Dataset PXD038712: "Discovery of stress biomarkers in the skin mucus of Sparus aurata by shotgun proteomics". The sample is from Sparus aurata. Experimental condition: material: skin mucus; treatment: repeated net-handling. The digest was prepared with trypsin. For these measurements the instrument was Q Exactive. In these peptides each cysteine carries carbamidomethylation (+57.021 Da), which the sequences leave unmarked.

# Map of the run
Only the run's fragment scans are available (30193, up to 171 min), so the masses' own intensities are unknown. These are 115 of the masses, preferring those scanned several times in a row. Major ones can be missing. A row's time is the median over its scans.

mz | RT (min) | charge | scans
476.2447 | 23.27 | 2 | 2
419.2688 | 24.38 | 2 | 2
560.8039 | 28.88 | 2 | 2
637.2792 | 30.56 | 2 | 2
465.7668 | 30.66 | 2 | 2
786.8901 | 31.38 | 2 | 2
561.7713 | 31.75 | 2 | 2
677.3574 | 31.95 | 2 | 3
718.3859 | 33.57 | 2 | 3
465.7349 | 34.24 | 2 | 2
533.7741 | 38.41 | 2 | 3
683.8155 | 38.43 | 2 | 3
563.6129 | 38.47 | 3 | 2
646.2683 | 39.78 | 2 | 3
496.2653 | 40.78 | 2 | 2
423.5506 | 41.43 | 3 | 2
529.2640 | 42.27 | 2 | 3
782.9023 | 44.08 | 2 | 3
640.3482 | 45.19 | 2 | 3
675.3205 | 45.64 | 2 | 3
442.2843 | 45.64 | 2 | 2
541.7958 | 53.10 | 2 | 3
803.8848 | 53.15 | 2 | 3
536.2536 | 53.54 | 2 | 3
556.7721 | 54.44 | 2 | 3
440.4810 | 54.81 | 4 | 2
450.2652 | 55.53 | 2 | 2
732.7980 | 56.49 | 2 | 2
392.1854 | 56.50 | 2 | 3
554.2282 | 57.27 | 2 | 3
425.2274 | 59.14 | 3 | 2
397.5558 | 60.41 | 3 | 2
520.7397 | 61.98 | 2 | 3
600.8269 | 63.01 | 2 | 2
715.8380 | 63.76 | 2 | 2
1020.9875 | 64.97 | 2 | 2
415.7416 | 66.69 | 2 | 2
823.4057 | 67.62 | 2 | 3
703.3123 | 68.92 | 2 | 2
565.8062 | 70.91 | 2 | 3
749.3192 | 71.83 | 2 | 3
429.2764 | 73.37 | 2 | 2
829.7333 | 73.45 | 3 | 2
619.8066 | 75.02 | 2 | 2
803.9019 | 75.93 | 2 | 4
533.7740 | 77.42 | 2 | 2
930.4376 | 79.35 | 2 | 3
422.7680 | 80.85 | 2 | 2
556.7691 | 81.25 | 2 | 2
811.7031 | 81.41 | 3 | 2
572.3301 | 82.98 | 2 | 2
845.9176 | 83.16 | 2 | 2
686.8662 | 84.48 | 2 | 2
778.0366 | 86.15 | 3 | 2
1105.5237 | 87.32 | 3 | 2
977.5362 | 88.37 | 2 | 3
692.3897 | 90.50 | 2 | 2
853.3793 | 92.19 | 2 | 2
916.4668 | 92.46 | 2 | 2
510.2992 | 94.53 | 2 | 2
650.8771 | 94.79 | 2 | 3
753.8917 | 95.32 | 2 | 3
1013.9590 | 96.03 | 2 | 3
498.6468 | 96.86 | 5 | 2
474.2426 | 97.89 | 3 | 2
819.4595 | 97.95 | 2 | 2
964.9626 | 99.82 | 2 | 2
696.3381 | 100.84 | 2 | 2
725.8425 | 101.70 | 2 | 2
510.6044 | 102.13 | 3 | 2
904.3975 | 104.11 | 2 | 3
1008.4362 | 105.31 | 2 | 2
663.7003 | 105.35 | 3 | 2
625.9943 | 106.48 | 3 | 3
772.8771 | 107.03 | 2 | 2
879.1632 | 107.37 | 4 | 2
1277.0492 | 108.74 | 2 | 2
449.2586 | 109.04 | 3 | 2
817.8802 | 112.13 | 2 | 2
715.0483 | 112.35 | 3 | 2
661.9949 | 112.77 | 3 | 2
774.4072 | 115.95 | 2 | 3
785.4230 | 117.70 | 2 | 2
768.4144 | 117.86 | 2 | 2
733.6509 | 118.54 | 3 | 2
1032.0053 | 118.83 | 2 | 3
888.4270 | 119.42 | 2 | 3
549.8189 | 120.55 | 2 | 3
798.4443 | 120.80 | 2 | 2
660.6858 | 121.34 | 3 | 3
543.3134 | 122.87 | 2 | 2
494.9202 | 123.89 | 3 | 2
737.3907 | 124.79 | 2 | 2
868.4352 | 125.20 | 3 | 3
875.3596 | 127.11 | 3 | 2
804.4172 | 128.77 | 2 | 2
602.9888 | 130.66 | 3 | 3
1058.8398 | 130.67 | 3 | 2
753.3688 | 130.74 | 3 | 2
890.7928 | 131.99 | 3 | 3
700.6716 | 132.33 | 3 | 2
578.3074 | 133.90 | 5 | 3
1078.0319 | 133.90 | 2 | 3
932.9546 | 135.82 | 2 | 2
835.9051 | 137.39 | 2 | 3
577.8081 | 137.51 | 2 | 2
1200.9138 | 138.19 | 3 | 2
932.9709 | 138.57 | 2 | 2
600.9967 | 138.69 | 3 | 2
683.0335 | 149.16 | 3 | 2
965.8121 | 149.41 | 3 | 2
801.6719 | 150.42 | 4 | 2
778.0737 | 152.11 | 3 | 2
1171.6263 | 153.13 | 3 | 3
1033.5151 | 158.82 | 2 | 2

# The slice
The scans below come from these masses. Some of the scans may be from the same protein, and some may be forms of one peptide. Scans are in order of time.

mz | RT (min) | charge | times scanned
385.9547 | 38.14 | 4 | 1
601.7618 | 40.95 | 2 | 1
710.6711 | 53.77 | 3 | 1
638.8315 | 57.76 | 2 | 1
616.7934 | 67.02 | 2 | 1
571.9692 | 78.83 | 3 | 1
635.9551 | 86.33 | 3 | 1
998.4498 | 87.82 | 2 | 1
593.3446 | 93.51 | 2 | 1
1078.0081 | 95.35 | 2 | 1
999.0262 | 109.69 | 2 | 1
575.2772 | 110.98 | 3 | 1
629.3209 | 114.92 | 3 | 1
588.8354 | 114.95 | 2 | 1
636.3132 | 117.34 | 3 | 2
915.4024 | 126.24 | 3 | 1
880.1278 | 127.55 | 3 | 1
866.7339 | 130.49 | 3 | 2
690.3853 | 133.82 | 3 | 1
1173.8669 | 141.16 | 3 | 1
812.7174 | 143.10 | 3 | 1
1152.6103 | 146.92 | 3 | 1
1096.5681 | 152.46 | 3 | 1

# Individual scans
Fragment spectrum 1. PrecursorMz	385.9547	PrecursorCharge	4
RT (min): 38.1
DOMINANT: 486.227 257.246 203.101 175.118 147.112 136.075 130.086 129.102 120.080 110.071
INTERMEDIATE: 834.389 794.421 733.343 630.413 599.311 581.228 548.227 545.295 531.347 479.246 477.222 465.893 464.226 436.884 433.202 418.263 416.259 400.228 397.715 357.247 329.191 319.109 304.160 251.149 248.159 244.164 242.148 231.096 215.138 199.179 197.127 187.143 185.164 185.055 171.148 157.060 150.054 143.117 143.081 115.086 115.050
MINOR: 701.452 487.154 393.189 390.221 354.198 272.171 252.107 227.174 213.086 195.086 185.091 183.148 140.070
Potential peptides: {"LTELIHTGKDEER": "high, 99%"}
Protein: Protein phosphatase 6, regulatory subunit 2a (PPP6R2, A0A671Y9Z8)
Identified fragments: 110.071 [imm(H)]; 175.118 [y1]; 187.143 [a2]; 197.127 [b2-H2O]; 215.138 [b2]; 304.160 [y2]; 433.202 [y3]; 477.222 [y8-H2O++]; 486.227 [y8++]; 548.227 [y4]; 599.311 [y10++]; 733.343 [y6]; 834.389 [y7]

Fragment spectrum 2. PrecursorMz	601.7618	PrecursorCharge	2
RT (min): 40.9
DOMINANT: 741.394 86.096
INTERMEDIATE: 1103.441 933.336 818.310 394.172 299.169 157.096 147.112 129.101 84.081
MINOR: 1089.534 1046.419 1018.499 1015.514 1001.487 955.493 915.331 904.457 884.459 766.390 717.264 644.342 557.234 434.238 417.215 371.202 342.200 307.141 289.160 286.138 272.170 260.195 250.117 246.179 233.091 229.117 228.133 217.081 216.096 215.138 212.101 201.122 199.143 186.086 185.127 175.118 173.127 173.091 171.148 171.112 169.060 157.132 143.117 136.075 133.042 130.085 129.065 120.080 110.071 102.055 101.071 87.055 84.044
Potential peptides: {"VGLDTCYSCK": "high, 99%"}
Protein: Lysosomal-associated membrane protein 2 (LAMP2, A0A671X3B7)
Identified fragments: 84.081 [imm(K-NH3)]; 86.096 [imm(L/I)]; 129.101 [a2]; 130.085 [y1-NH3]; 133.042 [imm(C(cam))]; 136.075 [imm(Y)]; 143.117 [int. GL-CO]; 147.112 [y1]; 157.096 [b2]; 171.112 [int. GL]; 201.122 [int. LD-CO]; 217.081 [int. DT]; 229.117 [int. LD]; 286.138 [int. GLD]; 307.141 [y2]; 394.172 [y3]; 557.234 [y4]; 717.264 [y5]; 818.310 [y6]; 915.331 [y7-H2O]; 933.336 [y7]; 1046.419 [y8]; 1103.441 [y9]
Another precursor seems to contribute: IANYPNIQNR (2+), giving 175.118 [y1]; 185.127 [b2]; 289.160 [y2]; 299.169 [b3]; 417.215 [y3]; 644.342 [y5]; 741.394 [y6]; 904.457 [y7]; 1018.499 [y8]; 1089.534 [y9]

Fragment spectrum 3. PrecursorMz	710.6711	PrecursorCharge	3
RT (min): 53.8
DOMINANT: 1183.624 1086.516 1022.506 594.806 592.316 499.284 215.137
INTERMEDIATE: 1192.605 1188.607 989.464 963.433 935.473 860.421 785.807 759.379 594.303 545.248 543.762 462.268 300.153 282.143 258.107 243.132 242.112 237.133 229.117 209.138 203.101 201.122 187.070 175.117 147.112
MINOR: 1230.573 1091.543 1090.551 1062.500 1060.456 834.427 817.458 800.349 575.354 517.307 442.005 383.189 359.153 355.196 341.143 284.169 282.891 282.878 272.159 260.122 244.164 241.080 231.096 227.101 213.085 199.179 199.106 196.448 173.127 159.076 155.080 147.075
Potential peptides: {"IETGLQEEGSPETTICTHK": "high, 99%"}
Protein: Galectin 3 binding protein, tandem duplicate 2 (lgals3bp.1, A0A671YRT5)
Identified fragments: 147.112 [y1]; 215.137 [a2]; 242.112 [int. GSP]; 243.132 [b2]; 272.159 [int. TGL]; 284.169 [y2]; 383.189 [b4-H2O]; 543.762 [y9++]; 545.248 [y4]; 759.379 [y6]; 800.349 [y14-NH3++]; 860.421 [y7]; 989.464 [y8]; 1086.516 [y9]; 1230.573 [y11]

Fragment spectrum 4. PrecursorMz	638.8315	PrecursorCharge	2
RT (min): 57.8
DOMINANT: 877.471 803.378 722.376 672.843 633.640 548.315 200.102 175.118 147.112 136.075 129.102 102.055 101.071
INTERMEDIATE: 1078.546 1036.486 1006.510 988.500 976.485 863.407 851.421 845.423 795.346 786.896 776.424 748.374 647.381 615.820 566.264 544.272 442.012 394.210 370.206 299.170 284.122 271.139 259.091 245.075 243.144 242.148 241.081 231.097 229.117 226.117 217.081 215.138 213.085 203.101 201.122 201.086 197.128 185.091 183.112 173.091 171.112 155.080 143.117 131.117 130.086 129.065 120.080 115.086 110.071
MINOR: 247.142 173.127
Potential peptides: {"AGAAETEVPLYR": "high, 99%"}
Protein: a variant or close relative of phosphopyruvate hydratase (eno1b, A0A671XLL4)
Identified fragments: 101.071 [a2]; 102.055 [imm(E)]; 129.065 [b2]; 136.075 [imm(Y)]; 175.118 [y1]; 200.102 [b3]; 243.144 [a4]; 271.139 [b4]; 548.315 [y4]; 647.381 [y5]; 776.424 [y6]; 877.471 [y7]; 988.500 [y8-H2O]; 1006.510 [y8]

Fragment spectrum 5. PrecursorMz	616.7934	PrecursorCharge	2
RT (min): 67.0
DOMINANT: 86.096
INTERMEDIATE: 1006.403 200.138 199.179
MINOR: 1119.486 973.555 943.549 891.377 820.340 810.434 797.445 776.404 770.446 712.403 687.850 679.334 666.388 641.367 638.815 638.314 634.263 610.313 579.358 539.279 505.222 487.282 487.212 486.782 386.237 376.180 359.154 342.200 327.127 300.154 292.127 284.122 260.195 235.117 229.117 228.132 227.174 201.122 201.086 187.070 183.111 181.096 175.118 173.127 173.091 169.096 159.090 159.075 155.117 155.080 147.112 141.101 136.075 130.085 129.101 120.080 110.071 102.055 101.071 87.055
Potential peptides: {"ILDAWEENDK": "high, 99%"}
Protein: Protein phosphatase 6, regulatory subunit 2a (PPP6R2, A0A671Y9Z8)
Identified fragments: 86.096 [imm(L/I)]; 87.055 [imm(N)]; 102.055 [imm(E)]; 129.101 [y1-H2O]; 130.085 [y1-NH3]; 147.112 [y1]; 159.075 [int. DA-CO]; 159.090 [imm(W)]; 187.070 [int. DA]; 199.179 [a2]; 201.122 [int. LD-CO]; 227.174 [b2]; 229.117 [int. LD]; 300.154 [int. LDA]; 342.200 [b3]; 359.154 [y3-NH3]; 376.180 [y3]; 487.212 [y4-H2O]; 505.222 [y4]; 634.263 [y5]; 820.340 [y6]; 891.377 [y7]; 1006.403 [y8]; 1119.486 [y9]

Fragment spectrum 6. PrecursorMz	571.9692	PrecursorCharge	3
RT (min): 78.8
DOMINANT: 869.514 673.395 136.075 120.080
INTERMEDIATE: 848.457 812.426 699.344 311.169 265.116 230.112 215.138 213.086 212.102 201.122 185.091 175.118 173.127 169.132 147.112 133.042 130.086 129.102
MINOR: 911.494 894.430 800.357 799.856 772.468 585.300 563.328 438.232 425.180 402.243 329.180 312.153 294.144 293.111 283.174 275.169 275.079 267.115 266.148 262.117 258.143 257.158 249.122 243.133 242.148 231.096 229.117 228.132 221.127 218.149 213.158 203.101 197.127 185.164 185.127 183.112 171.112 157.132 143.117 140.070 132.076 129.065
Potential peptides: {"GATVIENCPVTGIQVR": "high, 99%"}
Protein: Sarcosine dehydrogenase, mitochondrial (SARDH, A0A671X3W7)
Identified fragments: 129.065 [b2]; 133.042 [imm(C(cam))]; 175.118 [y1]; 212.102 [b3-H2O]; 230.112 [b3]; 257.158 [y2-NH3]; 258.143 [int. VTG]; 311.169 [b4-H2O]; 329.180 [b4]; 402.243 [y3]; 673.395 [y6]; 772.468 [y7]; 869.514 [y8]

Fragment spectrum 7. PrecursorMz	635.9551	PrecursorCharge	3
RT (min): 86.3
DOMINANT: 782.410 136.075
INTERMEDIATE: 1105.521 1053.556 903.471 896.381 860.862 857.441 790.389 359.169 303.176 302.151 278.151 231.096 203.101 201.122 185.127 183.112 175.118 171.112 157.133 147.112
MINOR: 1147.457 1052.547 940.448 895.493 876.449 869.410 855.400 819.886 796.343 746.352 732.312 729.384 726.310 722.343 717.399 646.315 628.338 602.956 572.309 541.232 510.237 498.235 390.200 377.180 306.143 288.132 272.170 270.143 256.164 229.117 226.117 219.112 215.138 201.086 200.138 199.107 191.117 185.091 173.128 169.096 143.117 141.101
Potential peptides: {"EVSSDKLEEYTDTMMK": "fairly high, 90%", "LAEQAERYEDMAGYMK at M+1": "very low, 5%"}
Protein: Secretagogin (SCGN, A0A671TMT2)
Identified fragments for the leading candidate: 136.075 [imm(Y)]; 147.112 [y1]; 201.122 [a2]; 229.117 [b2]; 278.151 [y2]; 510.237 [y4]; 726.310 [y6]; 1147.457 [y9]

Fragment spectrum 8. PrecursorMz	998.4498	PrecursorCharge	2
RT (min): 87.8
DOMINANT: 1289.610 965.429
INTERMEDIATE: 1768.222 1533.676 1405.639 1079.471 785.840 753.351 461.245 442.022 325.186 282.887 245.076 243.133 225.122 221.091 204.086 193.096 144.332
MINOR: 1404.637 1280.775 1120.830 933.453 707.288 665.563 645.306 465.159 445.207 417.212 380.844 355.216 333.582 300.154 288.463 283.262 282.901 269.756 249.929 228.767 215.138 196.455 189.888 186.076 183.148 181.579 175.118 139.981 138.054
Potential peptides: {"EIGYEDPINPDYEATNR": "high, 99%"}
Protein: Proline dehydrogenase (prodha, A0A671XPG6)
Identified fragments: 175.118 [y1]; 193.096 [int. GY-CO]; 215.138 [a2]; 221.091 [int. GY]; 225.122 [b2-H2O]; 243.133 [b2]; 245.076 [int. ED]; 300.154 [b3]; 325.186 [int. PIN]; 445.207 [b4-H2O]; 461.245 [y4]; 465.159 [int. GYED]; 645.306 [y11++]; 707.288 [b6]; 753.351 [y6]; 965.429 [y8]; 1079.471 [y9]; 1289.610 [y11]; 1404.637 [y12]; 1405.639 [y12 iso1]; 1533.676 [y13]

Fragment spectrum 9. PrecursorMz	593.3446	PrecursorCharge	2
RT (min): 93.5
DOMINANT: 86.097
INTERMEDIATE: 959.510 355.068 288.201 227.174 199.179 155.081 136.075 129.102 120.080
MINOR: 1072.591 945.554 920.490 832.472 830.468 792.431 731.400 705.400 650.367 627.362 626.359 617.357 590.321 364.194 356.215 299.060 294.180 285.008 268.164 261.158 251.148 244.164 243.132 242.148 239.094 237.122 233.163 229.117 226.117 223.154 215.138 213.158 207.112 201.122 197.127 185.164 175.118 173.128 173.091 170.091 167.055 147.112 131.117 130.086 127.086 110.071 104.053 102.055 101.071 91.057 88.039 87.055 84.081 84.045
Potential peptides: {"ILEVNTIDLR": "high, 99%"}
Protein: Protein scribble homolog (SCRIB, A0A671XTK5)
Identified fragments: 84.045 [imm(E-H2O)]; 86.097 [imm(L/I)]; 87.055 [imm(N)]; 88.039 [imm(D)]; 102.055 [imm(E)]; 175.118 [y1]; 199.179 [a2]; 227.174 [b2]; 288.201 [y2]; 356.215 [b3]; 617.357 [y5]; 731.400 [y6]; 830.468 [y7]; 959.510 [y8]; 1072.591 [y9]

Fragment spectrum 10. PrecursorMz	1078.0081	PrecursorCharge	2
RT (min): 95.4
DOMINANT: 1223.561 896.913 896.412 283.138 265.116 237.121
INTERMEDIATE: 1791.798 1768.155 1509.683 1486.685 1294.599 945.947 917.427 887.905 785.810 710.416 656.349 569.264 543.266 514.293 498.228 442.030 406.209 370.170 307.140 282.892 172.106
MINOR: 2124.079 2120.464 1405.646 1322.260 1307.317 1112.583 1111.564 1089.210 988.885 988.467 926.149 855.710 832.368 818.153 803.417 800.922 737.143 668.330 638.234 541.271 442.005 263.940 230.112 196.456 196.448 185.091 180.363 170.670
Potential peptides: {"TYVPGQSQAPCYFIHVCK": "high, 99%"}
Protein: Glycine N-methyltransferase (GNMT, A0A671WPK4)
Identified fragments: 237.121 [a2]; 265.116 [b2]; 283.138 [int. PGQ]; 307.140 [y2]; 370.170 [int. PGQS]; 406.209 [y3]; 498.228 [int. PGQSQ]; 543.266 [y4]; 569.264 [int. PGQSQA]; 656.349 [y5]; 803.417 [y6]; 887.905 [y15-NH3++]; 896.412 [y15++]; 896.913 [y15++ iso1]; 945.947 [y16++]; 1223.561 [y9]; 1294.599 [y10]; 1509.683 [y12]

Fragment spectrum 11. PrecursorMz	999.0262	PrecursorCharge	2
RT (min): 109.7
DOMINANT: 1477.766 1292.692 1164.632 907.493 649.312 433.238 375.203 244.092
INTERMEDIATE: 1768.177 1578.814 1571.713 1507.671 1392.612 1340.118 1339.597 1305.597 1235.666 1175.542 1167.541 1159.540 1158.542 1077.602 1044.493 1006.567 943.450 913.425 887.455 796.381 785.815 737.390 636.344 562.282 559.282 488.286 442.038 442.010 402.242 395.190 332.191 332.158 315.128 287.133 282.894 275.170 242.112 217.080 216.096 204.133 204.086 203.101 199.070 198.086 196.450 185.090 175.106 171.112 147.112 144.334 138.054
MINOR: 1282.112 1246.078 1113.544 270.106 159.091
Potential peptides: {"AVFTTGQGASAVGLTAYVQR": "high, 99%"}
Protein: DNA replication licensing factor MCM2 (MCM2, A0A671WCC9)
Identified fragments: 171.112 [b2]; 198.086 [int. GAS-H2O]; 216.096 [int. GAS]; 287.133 [int. TGQ]; 402.242 [y3]; 559.282 [b6-H2O]; 636.344 [y5]; 737.390 [y6]; 907.493 [y8]; 1006.567 [y9]; 1077.602 [y10]; 1164.632 [y11]; 1235.666 [y12]; 1292.692 [y13]; 1477.766 [y15]; 1578.814 [y16]

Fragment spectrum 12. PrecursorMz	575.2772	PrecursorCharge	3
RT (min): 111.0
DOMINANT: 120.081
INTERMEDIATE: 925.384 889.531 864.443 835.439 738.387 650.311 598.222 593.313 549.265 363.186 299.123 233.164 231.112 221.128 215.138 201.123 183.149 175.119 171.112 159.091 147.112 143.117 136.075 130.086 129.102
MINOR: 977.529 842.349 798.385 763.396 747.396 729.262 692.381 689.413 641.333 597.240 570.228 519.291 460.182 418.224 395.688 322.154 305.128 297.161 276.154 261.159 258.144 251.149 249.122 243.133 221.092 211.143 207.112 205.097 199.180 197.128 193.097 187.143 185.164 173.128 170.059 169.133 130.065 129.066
Potential peptides: none found

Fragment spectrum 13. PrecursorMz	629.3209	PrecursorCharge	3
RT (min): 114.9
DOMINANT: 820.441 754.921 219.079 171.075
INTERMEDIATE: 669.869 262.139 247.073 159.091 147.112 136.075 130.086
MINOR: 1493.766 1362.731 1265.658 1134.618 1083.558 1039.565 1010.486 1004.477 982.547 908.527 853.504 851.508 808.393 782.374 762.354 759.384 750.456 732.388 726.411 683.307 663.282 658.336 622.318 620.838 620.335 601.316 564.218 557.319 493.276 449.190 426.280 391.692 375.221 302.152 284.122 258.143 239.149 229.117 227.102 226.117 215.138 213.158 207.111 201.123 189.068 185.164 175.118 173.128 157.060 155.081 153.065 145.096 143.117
Potential peptides: {"DMMGLVRPNITGPELDK": "high, 99%"}
Protein: Secretagogin (SCGN, A0A671TMT2)
Identified fragments: 130.086 [y1-NH3]; 147.112 [y1]; 155.081 [int. GP]; 185.164 [int. LV-CO]; 189.068 [int. MG]; 201.123 [int. LD-CO]; 213.158 [int. LV]; 215.138 [int. IT]; 219.079 [a2]; 227.102 [int. PE]; 229.117 [int. LD]; 247.073 [b2]; 262.139 [y2]; 284.122 [int. GPE]; 302.152 [int. MGL]; 375.221 [y3]; 426.280 [int. GLVR]; 601.316 [y5]; 620.335 [y11++]; 620.838 [y11++ iso1]; 658.336 [y6]; 669.869 [y12++]; 726.411 [y13++]; 754.921 [y14++]; 759.384 [y7]; 820.441 [y15++]; 1083.558 [y10]

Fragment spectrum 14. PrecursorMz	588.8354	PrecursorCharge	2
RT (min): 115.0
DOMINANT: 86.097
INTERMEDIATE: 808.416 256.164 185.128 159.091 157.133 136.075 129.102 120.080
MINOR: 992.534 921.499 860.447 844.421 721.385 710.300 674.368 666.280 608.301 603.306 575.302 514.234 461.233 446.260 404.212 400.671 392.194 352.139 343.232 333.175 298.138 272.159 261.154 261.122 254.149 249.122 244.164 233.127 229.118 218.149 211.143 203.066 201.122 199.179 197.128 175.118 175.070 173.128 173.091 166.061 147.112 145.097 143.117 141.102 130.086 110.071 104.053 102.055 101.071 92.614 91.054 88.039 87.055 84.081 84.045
Potential peptides: {"ALALSLFGGEAK": "high, 99%"}
Protein: DNA replication licensing factor MCM2 (MCM2, A0A671WCC9)
Identified fragments: 84.045 [imm(E-H2O)]; 84.081 [imm(K-NH3)]; 86.097 [imm(L/I)]; 102.055 [imm(E)]; 120.080 [imm(F)]; 129.102 [y1-H2O]; 130.086 [y1-NH3]; 147.112 [y1]; 157.133 [a2]; 185.128 [b2]; 201.122 [y2-NH3]; 218.149 [y2]; 254.149 [int. ALS-H2O]; 256.164 [b3]; 272.159 [int. ALS]; 404.212 [y4]; 461.233 [y5]; 608.301 [y6]; 721.385 [y7]; 808.416 [y8]; 921.499 [y9]; 992.534 [y10]

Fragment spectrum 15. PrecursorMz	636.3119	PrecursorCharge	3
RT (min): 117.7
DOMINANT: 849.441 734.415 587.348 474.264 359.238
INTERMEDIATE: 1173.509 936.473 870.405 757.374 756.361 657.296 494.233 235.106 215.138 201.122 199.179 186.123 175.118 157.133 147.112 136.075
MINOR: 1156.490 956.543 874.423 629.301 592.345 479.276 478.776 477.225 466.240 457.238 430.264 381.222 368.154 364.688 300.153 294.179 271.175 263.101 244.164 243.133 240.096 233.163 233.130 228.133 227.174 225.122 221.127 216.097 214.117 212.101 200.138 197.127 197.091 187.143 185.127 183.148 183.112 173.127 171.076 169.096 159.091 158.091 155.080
Potential peptides: {"LNEHYVNTSDFLDAIR": "high, 99%"}
Protein: isocitrate dehydrogenase (NADP(+)) (IDH2, A0A671WT70)
Identified fragments: 136.075 [imm(Y)]; 157.133 [int. AI-CO]; 158.091 [y1-NH3]; 175.118 [y1]; 185.127 [int. AI]; 186.123 [int. VN-CO]; 200.138 [a2]; 214.117 [int. VN]; 216.097 [int. NT]; 228.133 [b2]; 235.106 [int. DF-CO]; 263.101 [int. DF]; 271.175 [y2-NH3]; 294.179 [y5++]; 300.153 [int. LDA]; 359.238 [y3]; 457.238 [y4-NH3]; 466.240 [a4]; 474.264 [y4]; 477.225 [b8-H2O++]; 494.233 [b4]; 587.348 [y5]; 629.301 [a5]; 657.296 [b5]; 734.415 [y6]; 756.361 [b6]; 849.441 [y7]; 870.405 [b7]; 936.473 [y8]; 1156.490 [b10-NH3]; 1173.509 [b10]

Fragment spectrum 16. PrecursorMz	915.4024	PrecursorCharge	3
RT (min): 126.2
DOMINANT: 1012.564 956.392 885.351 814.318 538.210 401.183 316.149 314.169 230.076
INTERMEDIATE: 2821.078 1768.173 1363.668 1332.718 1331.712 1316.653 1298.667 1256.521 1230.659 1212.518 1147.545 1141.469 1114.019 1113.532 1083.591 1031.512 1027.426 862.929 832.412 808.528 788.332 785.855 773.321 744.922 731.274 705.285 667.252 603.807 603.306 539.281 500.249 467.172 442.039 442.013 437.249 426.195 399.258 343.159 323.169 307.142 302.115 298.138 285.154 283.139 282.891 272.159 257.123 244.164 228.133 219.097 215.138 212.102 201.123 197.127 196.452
Potential peptides: {"IAEINFNLDADDNSANAAAFEACCK": "fairly high, 90%"}
Protein: Protein phosphatase 6, regulatory subunit 2a (PPP6R2, A0A671Y9Z8)
Identified fragments: 257.123 [int. ANA]; 307.142 [y2]; 314.169 [b3]; 343.159 [int. NLD]; 467.172 [y3]; 538.210 [y4]; 667.252 [y5]; 814.318 [y6]; 885.351 [y7]; 956.392 [y8]; 1027.426 [y9]; 1141.469 [y10]; 1212.518 [y11]

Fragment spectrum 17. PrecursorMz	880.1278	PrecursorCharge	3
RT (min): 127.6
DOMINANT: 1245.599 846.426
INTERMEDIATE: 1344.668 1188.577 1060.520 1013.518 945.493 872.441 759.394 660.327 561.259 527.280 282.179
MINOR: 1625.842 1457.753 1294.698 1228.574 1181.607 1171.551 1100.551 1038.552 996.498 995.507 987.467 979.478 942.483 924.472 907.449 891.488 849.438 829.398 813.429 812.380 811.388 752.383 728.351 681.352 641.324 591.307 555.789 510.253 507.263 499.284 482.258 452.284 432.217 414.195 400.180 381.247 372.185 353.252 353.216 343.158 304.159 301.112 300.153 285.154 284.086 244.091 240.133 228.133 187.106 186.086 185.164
Potential peptides: {"AVENINSTIAPALVGQDVSVVEQER": "high, 99%"}
Protein: phosphopyruvate hydratase (eno1b, A0A671XLL4)
Identified fragments: 186.086 [int. GQ]; 187.106 [int. VS]; 228.133 [int. NI]; 240.133 [int. APA]; 244.091 [int. EN]; 282.179 [int. IAP]; 285.154 [int. VGQ]; 300.153 [b3]; 301.112 [int. GQD]; 304.159 [y2]; 343.158 [int. VEN]; 353.216 [int. IAPA]; 381.247 [int. PALV]; 400.180 [int. VGQD]; 414.195 [b4]; 432.217 [y3]; 499.284 [a5]; 510.253 [b5-NH3]; 527.280 [b5]; 561.259 [y4]; 641.324 [b6]; 660.327 [y5]; 728.351 [b7]; 759.394 [y6]; 811.388 [b8-H2O]; 812.380 [b8-NH3]; 813.429 [y15++]; 829.398 [b8]; 846.426 [y7]; 924.472 [b9-H2O]; 942.483 [b9]; 945.493 [y8]; 995.507 [b10-H2O]; 996.498 [b10-NH3]; 1013.518 [b10]; 1060.520 [y9]; 1171.551 [y10-NH3]; 1181.607 [b12]; 1188.577 [y10]; 1228.574 [y11-NH3]; 1245.599 [y11]; 1294.698 [b13]; 1344.668 [y12]; 1457.753 [y13]; 1625.842 [y15]

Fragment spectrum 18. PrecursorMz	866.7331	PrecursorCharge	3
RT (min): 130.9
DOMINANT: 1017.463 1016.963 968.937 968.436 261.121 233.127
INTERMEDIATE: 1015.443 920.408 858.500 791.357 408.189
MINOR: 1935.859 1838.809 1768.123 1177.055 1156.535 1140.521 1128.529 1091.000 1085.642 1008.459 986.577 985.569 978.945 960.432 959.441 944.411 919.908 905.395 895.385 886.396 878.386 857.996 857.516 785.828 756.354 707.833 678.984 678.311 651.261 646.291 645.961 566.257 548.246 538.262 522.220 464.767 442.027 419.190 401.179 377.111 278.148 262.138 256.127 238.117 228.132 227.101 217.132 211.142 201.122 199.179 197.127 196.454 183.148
Potential peptides: {"SAPYFPPPEGYTYIHNLEMEDK": "high, 99%"}
Protein: Heterogeneous nuclear ribonucleoprotein U like 1 (HNRNPUL1, A0A671XLI7)
Identified fragments: 228.132 [a3]; 238.117 [b3-H2O]; 256.127 [b3]; 262.138 [y2]; 401.179 [b4-H2O]; 408.189 [int. PYF]; 419.190 [b4]; 522.220 [y4]; 538.262 [a5]; 548.246 [b5-H2O]; 566.257 [b5]; 646.291 [y10++]; 651.261 [y5]; 878.386 [y7]; 919.908 [y15++]; 920.408 [y15++ iso1]; 959.441 [y16-H2O++]; 968.436 [y16++]; 968.937 [y16++ iso1]; 1015.443 [y8]; 1016.963 [y17++]; 1017.463 [y17++ iso1]; 1128.529 [y9]; 1838.809 [y15]; 1935.859 [y16]

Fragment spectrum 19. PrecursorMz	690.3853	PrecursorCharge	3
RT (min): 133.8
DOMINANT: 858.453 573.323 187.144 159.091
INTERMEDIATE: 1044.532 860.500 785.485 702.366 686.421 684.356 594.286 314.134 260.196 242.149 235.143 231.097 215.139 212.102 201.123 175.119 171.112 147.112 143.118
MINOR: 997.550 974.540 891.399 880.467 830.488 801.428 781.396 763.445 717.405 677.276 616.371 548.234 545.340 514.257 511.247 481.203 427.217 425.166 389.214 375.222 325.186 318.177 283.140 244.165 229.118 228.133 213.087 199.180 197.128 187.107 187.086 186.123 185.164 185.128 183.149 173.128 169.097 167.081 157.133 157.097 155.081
Potential peptides: {"VAAVESSPGIIANPFATGIVR": "fairly high, 90%"}
Protein: a variant or close relative of Protein scribble homolog (SCRIB, A0A671XTK5)
Identified fragments: 143.118 [a2]; 171.112 [b2]; 175.119 [y1]; 242.149 [b3]; 545.340 [y5]; 616.371 [y6]; 763.445 [y7]; 860.500 [y8]; 974.540 [y9]

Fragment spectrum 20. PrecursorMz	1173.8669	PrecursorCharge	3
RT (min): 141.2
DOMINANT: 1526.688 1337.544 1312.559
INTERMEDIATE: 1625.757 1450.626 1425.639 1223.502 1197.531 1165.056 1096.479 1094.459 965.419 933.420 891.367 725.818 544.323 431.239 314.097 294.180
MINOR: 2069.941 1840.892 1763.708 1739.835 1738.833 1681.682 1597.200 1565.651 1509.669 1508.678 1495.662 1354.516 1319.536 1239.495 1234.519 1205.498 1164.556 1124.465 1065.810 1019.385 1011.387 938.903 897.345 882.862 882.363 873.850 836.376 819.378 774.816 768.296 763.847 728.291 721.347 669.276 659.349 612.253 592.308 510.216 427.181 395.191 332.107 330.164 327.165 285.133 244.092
Potential peptides: {"PTQPPAEDEEENIDDTLVTIDTYNCDLHFK": "low, 50%", "TPQPPAEDEEENIDDTLVTIDTYNCDLHFK": "very low, 25%"}
Identified fragments for the leading candidate: 244.092 [int. EN]; 285.133 [int. HF]; 294.180 [y2]; 314.097 [int. DDT-H2O]; 327.165 [b3]; 330.164 [int. DTL]; 332.107 [int. DDT]; 395.191 [int. PPAE]; 431.239 [y3]; 510.216 [int. PPAED]; 544.323 [y4]; 592.308 [b6]; 659.349 [y5]; 721.347 [b7]; 763.847 [y12++]; 819.378 [y6]; 836.376 [b8]; 933.420 [y7]; 965.419 [b9]; 1094.459 [b10]; 1096.479 [y8]; 1197.531 [y9]; 1205.498 [b11-H2O]; 1223.502 [b11]; 1312.559 [y10]; 1319.536 [b12-H2O]; 1337.544 [b12]; 1425.639 [y11]; 1450.626 [b13]; 1508.678 [y12-H2O]; 1509.669 [y12-NH3]; 1526.688 [y12]; 1565.651 [b14]; 1597.200 [y27++]; 1625.757 [y13]; 1738.833 [y14]; 1739.835 [y14 iso1]; 1763.708 [b16-H2O]; 2069.941 [y17]

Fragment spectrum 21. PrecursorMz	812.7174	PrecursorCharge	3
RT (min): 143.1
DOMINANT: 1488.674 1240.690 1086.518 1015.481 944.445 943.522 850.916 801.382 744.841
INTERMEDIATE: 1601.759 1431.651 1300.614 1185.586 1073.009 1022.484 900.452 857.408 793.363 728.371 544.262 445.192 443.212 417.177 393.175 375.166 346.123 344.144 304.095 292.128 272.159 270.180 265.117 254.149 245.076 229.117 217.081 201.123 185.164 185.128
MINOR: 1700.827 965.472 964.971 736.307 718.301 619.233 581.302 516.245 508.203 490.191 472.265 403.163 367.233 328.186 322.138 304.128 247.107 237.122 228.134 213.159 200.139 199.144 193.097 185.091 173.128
Potential peptides: {"AGYTDEVVIGMDVAASEFYRDK": "high, 99%"}
Protein: phosphopyruvate hydratase (eno1b, A0A671XLL4)
Identified fragments: 185.164 [int. VI-CO]; 199.144 [int. VV]; 201.123 [int. EV-CO]; 213.159 [int. VI]; 217.081 [int. TD]; 229.117 [int. EV]; 237.122 [int. YT-CO]; 245.076 [int. DE]; 247.107 [int. YT-H2O]; 265.117 [int. YT]; 270.180 [int. VIG]; 292.128 [b3]; 304.095 [int. GMD]; 304.128 [int. GYT-H2O]; 322.138 [int. GYT]; 328.186 [int. EVV]; 344.144 [int. DEV]; 346.123 [int. TDE]; 375.166 [b4-H2O]; 393.175 [b4]; 403.163 [int. GMDV]; 417.177 [int. IGMD]; 443.212 [int. DEVV]; 445.192 [int. TDEV]; 490.191 [b5-H2O]; 508.203 [b5]; 581.302 [y4]; 619.233 [b6-H2O]; 718.301 [b7-H2O]; 728.371 [y5]; 736.307 [b7]; 744.841 [y13++]; 801.382 [y14++]; 850.916 [y15++]; 857.408 [y6]; 900.452 [y16++]; 944.445 [y7]; 964.971 [y17++]; 965.472 [y17++ iso1]; 1015.481 [y8]; 1022.484 [y18++]; 1073.009 [y19++]; 1086.518 [y9]; 1185.586 [y10]; 1300.614 [y11]; 1431.651 [y12]; 1488.674 [y13]; 1601.759 [y14]; 1700.827 [y15]

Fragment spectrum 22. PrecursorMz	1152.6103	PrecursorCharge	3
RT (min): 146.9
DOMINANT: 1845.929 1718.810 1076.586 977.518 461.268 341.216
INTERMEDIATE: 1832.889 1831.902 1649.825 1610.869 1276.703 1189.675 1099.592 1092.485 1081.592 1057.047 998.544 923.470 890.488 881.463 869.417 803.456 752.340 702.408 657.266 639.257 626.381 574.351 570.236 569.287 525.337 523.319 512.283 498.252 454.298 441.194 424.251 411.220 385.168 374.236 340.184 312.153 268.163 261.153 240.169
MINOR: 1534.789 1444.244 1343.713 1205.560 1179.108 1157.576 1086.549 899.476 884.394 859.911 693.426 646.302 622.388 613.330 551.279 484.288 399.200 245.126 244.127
Potential peptides: {"NILIATGSEVTPFPGIPVDEESIVSSTGALSLNK": "high, 99%"}
Protein: Dihydrolipoyl dehydrogenase (DLD, A0A671UEK6)
Identified fragments: 244.127 [y2-NH3]; 245.126 [int. PF]; 261.153 [y2]; 268.163 [int. PGI]; 312.153 [int. PVD]; 341.216 [b3]; 374.236 [y3]; 399.200 [int. PFPG]; 441.194 [int. PVDE]; 454.298 [b4]; 461.268 [y4]; 512.283 [int. PFPGI]; 525.337 [b5]; 570.236 [int. PVDEE]; 574.351 [y5]; 626.381 [b6]; 657.266 [int. PVDEES]; 702.408 [y7]; 803.456 [y8]; 881.463 [b9-H2O]; 890.488 [y9]; 899.476 [b9]; 923.470 [y18++]; 977.518 [y10]; 998.544 [b10]; 1057.047 [y21++]; 1076.586 [y11]; 1099.592 [b11]; 1179.108 [y23++]; 1189.675 [y12]; 1276.703 [y13]; 1343.713 [b13]; 1534.789 [y15]; 1610.869 [b16]; 1649.825 [y16]; 1845.929 [y18]

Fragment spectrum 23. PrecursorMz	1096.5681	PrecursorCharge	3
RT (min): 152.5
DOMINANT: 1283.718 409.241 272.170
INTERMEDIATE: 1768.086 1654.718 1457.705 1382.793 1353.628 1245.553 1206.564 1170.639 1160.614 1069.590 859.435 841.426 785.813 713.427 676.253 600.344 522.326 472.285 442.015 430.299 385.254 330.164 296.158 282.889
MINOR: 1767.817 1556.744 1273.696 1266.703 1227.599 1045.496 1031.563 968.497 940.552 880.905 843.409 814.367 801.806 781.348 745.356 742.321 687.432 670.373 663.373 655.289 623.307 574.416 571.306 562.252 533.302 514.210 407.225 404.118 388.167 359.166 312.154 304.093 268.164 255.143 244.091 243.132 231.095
Potential peptides: {"LTDLTDSIGECENLTELVLTENLLQSLPR at M+1": "fairly high, 90%"}
Protein: Protein scribble homolog (SCRIB, A0A671XTK5)
Identified fragments: 255.143 [y2-NH3]; 272.170 [y2]; 312.154 [b3-H2O]; 330.164 [b3]; 385.254 [y3]; 404.118 [int. CEN]; 472.285 [y4]; 600.344 [y5]; 713.427 [y6]; 841.426 [b8-H2O]; 859.435 [b8]; 940.552 [y8]; 1045.496 [b10]; 1069.590 [y9]; 1170.639 [y10]; 1266.703 [y11-NH3]; 1283.718 [y11]; 1382.793 [y12]

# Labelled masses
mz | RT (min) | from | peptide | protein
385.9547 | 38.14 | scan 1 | LTELIHTGKDEER | PPP6R2
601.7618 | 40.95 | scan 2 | VGLDTCYSCK | LAMP2
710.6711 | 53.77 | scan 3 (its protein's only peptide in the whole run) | IETGLQEEGSPETTICTHK | lgals3bp.1 (rests on one peptide)
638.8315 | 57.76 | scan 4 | AGAAETEVPLYR | a variant or close relative of eno1b
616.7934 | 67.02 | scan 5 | ILDAWEENDK | PPP6R2
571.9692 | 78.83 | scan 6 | GATVIENCPVTGIQVR | SARDH
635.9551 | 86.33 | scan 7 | EVSSDKLEEYTDTMMK | SCGN
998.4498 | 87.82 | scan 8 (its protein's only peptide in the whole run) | EIGYEDPINPDYEATNR | prodha (rests on one peptide)
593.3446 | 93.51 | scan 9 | ILEVNTIDLR | SCRIB
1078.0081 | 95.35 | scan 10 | TYVPGQSQAPCYFIHVCK | GNMT
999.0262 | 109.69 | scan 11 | AVFTTGQGASAVGLTAYVQR | MCM2
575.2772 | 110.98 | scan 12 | unknown | -
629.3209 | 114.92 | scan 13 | DMMGLVRPNITGPELDK | SCGN
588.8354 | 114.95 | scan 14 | ALALSLFGGEAK | MCM2
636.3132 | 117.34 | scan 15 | LNEHYVNTSDFLDAIR | IDH2
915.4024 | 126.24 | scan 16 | IAEINFNLDADDNSANAAAFEACCK | PPP6R2
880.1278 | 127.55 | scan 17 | AVENINSTIAPALVGQDVSVVEQER | eno1b
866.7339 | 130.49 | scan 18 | SAPYFPPPEGYTYIHNLEMEDK | HNRNPUL1
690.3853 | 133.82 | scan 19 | VAAVESSPGIIANPFATGIVR | a variant or close relative of SCRIB
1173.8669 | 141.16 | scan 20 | PTQPPAEDEEENIDDTLVTIDTYNCDLHFK (uncertain) | -
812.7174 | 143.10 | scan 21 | AGYTDEVVIGMDVAASEFYRDK | eno1b
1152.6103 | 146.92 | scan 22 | NILIATGSEVTPFPGIPVDEESIVSSTGALSLNK | DLD
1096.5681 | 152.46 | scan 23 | LTDLTDSIGECENLTELVLTENLLQSLPR at M+1 | SCRIB

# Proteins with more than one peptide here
- Scans 1, 5 and 16: 3 peptides of Protein phosphatase 6, regulatory subunit 2a (PPP6R2, A0A671Y9Z8). These scans cover residues 195-207, 461-470 and 605-629 of its 893 residues.
- Scans 4, 17 and 21: 3 peptides of phosphopyruvate hydratase (eno1b, A0A671XLL4) or of its close relatives.
- Scans 7 and 13: 2 peptides of Secretagogin (SCGN, A0A671TMT2). These scans cover residues 140-155 and 224-240 of its 272 residues.
- Scans 9, 19 and 23: 3 peptides of Protein scribble homolog (SCRIB, A0A671XTK5) or of its close relatives.
- Scans 11 and 14: 2 peptides of DNA replication licensing factor MCM2 (MCM2, A0A671WCC9). These scans cover residues 484-495 and 533-552 of its 890 residues.